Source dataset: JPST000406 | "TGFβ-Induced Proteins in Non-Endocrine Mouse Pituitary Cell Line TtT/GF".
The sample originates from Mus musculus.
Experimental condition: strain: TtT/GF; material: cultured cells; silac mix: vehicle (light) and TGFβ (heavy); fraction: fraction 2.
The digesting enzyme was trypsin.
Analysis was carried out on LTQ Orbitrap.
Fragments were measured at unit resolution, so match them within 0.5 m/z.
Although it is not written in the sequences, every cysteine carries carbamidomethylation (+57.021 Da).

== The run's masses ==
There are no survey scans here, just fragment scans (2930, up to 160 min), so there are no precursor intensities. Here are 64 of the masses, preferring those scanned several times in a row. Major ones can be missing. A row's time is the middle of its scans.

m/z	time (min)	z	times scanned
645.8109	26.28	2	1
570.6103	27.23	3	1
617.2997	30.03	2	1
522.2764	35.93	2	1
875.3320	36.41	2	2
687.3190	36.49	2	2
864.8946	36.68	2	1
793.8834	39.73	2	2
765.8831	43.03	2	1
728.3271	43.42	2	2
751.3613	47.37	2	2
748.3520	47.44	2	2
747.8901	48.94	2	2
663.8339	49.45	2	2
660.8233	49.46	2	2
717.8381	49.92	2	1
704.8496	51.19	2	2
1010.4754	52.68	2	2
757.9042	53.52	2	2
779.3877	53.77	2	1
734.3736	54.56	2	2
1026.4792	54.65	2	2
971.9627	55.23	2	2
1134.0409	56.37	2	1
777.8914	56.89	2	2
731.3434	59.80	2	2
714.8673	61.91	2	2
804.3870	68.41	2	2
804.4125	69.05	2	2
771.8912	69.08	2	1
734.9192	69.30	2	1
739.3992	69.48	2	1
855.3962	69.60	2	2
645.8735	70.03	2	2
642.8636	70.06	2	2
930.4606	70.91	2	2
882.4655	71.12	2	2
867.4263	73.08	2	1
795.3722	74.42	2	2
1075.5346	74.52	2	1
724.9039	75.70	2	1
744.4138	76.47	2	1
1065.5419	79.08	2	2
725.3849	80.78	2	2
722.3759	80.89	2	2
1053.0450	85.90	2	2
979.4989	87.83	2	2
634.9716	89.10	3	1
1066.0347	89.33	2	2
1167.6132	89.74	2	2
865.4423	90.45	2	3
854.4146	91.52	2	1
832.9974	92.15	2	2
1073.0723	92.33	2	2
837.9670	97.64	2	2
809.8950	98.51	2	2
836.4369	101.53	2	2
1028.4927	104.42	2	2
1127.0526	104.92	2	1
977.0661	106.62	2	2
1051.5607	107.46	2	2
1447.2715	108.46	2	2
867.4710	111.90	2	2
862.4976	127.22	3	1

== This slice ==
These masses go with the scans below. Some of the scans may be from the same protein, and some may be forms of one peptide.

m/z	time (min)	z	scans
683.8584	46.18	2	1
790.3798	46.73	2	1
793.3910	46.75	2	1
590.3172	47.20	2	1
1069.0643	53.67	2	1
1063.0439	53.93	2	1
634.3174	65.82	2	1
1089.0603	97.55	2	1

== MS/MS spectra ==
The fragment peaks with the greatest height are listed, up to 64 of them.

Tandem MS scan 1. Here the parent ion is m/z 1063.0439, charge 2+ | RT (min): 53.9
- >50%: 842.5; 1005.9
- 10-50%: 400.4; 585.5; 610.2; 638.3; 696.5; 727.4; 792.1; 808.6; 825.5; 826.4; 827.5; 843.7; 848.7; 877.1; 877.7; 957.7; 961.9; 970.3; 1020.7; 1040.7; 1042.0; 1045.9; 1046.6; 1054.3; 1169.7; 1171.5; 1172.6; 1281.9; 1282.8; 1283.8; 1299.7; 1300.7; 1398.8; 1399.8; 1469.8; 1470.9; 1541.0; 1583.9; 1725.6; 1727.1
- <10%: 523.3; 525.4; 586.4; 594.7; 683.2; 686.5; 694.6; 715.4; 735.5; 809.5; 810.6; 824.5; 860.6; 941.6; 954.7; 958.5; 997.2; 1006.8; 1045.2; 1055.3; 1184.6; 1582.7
What each peak is: y3 +PQR 400.4; y5 +GK 585.5; y7 +QE 842.5; y8 +D 957.7; y10 +IT 1171.5; y11 +Q 1299.7; y12 +V 1398.8; y13 +A 1469.8; y13^2+ 735.5; y14 +L 1582.7; y14^2+ 792.1; y15^2+ +L 848.7; y16^2+ +G 877.1; y17^2+ +E 941.6; y18^2+ +G 970.3; y19^2+ +A 1005.9; b8 727.4; b10 +VQ 954.7; b15 1541.0; y6-H2O 696.5; y7-H2O 824.5; y7-NH3 825.5; b6-H2O 525.4; b7-H2O 638.3; b9-H2O 808.6; p-H2O^2+ 1054.3; y8 13C 958.5; y10 13C 1172.6; y11 13C 1300.7; y12 13C 1399.8; y13 13C 1470.9
Candidate: DAGEGLLAVQITDQEGKPQR (99%)

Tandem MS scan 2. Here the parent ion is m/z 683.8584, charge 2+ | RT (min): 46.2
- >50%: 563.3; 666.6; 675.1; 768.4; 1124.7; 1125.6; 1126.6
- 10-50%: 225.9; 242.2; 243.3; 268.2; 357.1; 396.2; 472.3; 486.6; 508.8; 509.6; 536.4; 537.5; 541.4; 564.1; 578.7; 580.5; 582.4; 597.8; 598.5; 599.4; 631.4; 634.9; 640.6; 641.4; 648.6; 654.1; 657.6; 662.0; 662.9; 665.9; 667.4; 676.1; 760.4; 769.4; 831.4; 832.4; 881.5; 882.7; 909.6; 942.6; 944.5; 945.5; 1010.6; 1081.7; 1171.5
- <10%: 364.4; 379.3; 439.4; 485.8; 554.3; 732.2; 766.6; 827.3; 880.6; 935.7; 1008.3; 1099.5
What each peak is: y2 +DK(+6) 268.2; y3 +Q 396.2; y5 +AL 580.5; y7 +ST 768.4; y8 +L 881.5; y9 +E 1010.6; y10 +N 1124.7; b2 +LE 243.3; b3 +N 357.1; b5 +EL 599.4; b10 1099.5; y3-NH3 379.3; b5-NH3 582.4; b10-H2O 1081.7; p-H2O^2+ 675.1; y8 13C 882.7; y10 13C 1125.6
Candidate: LENELSTALQDK(+6) (99%)

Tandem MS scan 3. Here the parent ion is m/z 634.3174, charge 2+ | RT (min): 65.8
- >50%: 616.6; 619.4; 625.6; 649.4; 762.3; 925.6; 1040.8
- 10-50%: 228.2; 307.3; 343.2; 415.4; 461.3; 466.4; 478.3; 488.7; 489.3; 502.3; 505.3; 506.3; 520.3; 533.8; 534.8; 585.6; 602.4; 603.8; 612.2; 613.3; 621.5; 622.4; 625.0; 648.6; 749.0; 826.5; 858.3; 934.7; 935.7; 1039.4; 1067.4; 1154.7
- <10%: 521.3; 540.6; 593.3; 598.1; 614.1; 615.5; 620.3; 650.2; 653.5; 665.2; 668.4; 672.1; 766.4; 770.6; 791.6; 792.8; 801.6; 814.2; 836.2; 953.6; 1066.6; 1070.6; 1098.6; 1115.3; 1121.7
What each peak is: y3 +FDK(+6) 415.4; y4 +S 502.3; y5 +F 649.4; y6 +I 762.3; y7 +Y 925.6; y8 +D 1040.8; y9 +N 1154.7; b2 +LN 228.2; b3 +D 343.2; b4 +Y 506.3; b5 +I 619.4; b6 +F 766.4; b4-NH3 489.3; b5-NH3 602.4; b9-NH3 1098.6; a4 478.3; p-H2O^2+ 625.6; b5 13C 620.3; y5 13C 650.2
Candidate: LNDYIFSFDK(+6) (99%)

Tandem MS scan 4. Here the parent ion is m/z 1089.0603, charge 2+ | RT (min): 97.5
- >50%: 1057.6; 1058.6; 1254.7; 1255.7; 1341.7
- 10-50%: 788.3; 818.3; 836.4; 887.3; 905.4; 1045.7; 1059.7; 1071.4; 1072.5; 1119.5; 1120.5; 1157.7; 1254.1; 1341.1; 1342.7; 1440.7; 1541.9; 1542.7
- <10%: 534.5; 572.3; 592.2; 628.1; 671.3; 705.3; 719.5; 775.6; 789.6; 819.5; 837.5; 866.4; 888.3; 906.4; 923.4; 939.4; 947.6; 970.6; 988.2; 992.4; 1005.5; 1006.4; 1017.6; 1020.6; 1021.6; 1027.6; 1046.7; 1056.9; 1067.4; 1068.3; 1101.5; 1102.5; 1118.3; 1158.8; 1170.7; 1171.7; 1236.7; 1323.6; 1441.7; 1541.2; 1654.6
What each peak is: y8 947.6; y10 +PI 1157.7; y11 +P 1254.7; y11^2+ 628.1; y12 +S 1341.7; y12^2+ 671.3; y13 +V 1440.7; y14 +T 1541.9; b7 836.4; b8 +S 923.4; b9 +P 1020.6; y11-H2O 1236.7; y12-H2O 1323.6; b7-H2O 818.3; b8-H2O 905.4; b7-H2O 13C 819.5; b7 13C 837.5; b9 13C 1021.6; y10 13C 1158.8; y11 13C 1255.7; y12 13C 1342.7; y13 13C 1441.7; y14 13C 1542.7
Candidate: FPDYLTVSPPIGDLQAFYK(+6) (99%)

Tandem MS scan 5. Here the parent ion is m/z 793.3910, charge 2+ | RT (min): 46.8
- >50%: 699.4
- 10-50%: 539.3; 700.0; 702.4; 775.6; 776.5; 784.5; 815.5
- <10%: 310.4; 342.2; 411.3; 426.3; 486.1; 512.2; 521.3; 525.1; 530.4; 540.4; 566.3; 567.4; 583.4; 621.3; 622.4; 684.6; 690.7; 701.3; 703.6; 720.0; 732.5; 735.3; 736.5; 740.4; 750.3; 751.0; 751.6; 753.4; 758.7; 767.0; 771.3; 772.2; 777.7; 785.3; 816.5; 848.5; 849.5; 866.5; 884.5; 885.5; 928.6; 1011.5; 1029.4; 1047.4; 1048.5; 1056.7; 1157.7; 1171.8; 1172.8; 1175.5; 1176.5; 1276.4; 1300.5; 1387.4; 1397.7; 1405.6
What each peak is: y3 +TER(+6) 411.3; y4 +Q 539.3; y5 +Y 702.4; y6 +L 815.5; y7 +I 928.6; y8 +Q 1056.7; y11 +PED 1397.7; y11^2+ 699.4; y12^2+ +T 750.3; b7 771.3; b8 +L 884.5; b9 +Y 1047.4; y4-H2O 521.3; b7-H2O 753.4; b8-H2O 866.5; b10-H2O 1157.7; p-H2O^2+ 784.5; y4 13C 540.4; y5 13C 703.6; y6 13C 816.5; b8 13C 885.5; b9 13C 1048.5
Candidate: STPEDQILYQTER(+6) (99%)

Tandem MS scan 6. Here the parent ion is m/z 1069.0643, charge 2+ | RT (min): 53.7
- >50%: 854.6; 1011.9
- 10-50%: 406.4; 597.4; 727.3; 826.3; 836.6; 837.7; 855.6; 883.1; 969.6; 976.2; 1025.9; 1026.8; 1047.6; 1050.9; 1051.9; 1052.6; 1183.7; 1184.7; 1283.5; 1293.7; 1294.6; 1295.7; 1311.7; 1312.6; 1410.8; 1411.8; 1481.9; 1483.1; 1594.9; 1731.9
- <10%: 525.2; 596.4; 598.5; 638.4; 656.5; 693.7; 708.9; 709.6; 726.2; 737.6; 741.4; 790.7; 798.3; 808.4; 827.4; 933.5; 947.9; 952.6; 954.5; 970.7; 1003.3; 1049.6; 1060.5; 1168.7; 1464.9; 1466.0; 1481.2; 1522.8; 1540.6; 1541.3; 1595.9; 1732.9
Relative to scan 1, this peptide measures about 12.04 Da heavier. The peaks in common include scan 1's b8 and b10. Moved by the same mass: scan 1's y5 to 597.4, y7 to 854.6, y8 to 969.6, y10 to 1183.7, y11 to 1311.7.
What each peak is: y3 +PQR(+6) 406.4; y5 +GK(+6) 597.4; y6 +E 726.2; y7 +Q 854.6; y8 +D 969.6; y10 +IT 1183.7; y11 +Q 1311.7; y12 +V 1410.8; y13 +A 1481.9; y13^2+ 741.4; y14 +L 1594.9; y16^2+ +GL 883.1; y17^2+ +E 947.9; y18^2+ +G 976.2; y19^2+ +A 1011.9; b8 727.3; b9 +V 826.3; b10 +Q 954.5; b12 +IT 1168.7; b13 +D 1283.5; b17 1731.9; y7-H2O 836.6; y7-NH3 837.7; y8-NH3 952.6; y9-H2O 1052.6; y11-H2O 1293.7; y13-NH3 1464.9; b6-H2O 525.2; b7-H2O 638.4; b9-H2O 808.4; b11-H2O 1049.6; b15-H2O 1522.8; y5 13C 598.5; b9 13C 827.4; y7 13C 855.6; y8 13C 970.7; y10 13C 1184.7; y11 13C 1312.6; y13-NH3 13C 1466.0; y13 13C 1483.1; y14 13C 1595.9; b17 13C 1732.9
Candidate: DAGEGLLAVQITDQEGK(+6)PQR(+6) (99%)

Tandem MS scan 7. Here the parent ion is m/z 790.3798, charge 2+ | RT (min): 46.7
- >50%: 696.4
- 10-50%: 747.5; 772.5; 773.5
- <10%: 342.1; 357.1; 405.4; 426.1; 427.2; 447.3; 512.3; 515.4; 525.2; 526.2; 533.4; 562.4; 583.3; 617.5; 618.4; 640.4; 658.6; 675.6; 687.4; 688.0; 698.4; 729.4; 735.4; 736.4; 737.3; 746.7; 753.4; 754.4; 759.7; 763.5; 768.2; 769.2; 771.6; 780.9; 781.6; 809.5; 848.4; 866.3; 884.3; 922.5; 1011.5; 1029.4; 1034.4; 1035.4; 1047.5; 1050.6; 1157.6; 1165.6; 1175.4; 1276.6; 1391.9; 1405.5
Compared with scan 5, this peptide measures about 6.02 Da lighter. Shared peaks include that scan's b7 and b9. Shifted by that mass: scan 5's y4 to 533.4, y5 to 696.4, y6 to 809.5, y7 to 922.5, y8 to 1050.6.
What each peak is: y4 533.4; y5 +Y 696.4; y6 +L 809.5; y7 +I 922.5; y8 +Q 1050.6; b7 771.6; b9 +LY 1047.5; y4-H2O 515.4; y11-H2O^2+ 687.4; b7-H2O 753.4; p-H2O^2+ 781.6
Candidate: STPEDQILYQTER (99%)

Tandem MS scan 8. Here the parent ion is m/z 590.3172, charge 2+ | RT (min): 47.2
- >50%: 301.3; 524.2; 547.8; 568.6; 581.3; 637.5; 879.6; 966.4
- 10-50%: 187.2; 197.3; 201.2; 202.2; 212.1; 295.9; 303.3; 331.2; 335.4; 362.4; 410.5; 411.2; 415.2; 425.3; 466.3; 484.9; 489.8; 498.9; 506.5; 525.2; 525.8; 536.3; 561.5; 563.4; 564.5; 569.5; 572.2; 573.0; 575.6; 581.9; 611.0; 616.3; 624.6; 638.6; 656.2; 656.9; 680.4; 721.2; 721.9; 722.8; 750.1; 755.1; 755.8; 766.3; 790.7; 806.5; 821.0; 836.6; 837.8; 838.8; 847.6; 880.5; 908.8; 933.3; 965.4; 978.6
What each peak is: y3 +EDR(+6) 425.3; y4 +V 524.2; y5 +L 637.5; y7 +EL 879.6; y8 +V 978.6; y8^2+ 489.8; b2 +NS 202.2; b3 +V 301.3; p-H2O^2+ 581.3; y4 13C 525.2; y5 13C 638.6; y7 13C 880.5
Candidate: NSVELLVEDR(+6) (99%)

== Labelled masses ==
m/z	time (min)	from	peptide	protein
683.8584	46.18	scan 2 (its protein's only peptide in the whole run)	LENELSTALQDK(+6)	Numa1 (rests on one peptide)
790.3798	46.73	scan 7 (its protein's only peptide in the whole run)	STPEDQILYQTER	Mlec (rests on one peptide)
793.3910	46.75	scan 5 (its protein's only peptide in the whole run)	STPEDQILYQTER(+6)	Mlec (rests on one peptide)
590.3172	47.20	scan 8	NSVELLVEDR(+6)	Flnb
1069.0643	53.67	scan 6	DAGEGLLAVQITDQEGK(+6)PQR(+6)	Flnb
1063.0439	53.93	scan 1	DAGEGLLAVQITDQEGKPQR	Flnb
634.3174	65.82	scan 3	LNDYIFSFDK(+6)	Rars1
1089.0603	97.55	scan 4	FPDYLTVSPPIGDLQAFYK(+6)	Rars1

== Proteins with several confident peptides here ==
- Scans 1, 6 and 8: 2 peptides of Filamin-B (Flnb, Q80X90). These scans cover residues 400-409 and 1546-1565 of its 2602 residues.
- Scans 3 and 4: 2 peptides of Arginine--tRNA ligase, cytoplasmic (Rars1, Q9D0I9). These scans cover residues 256-274 and 513-522 of its 660 residues.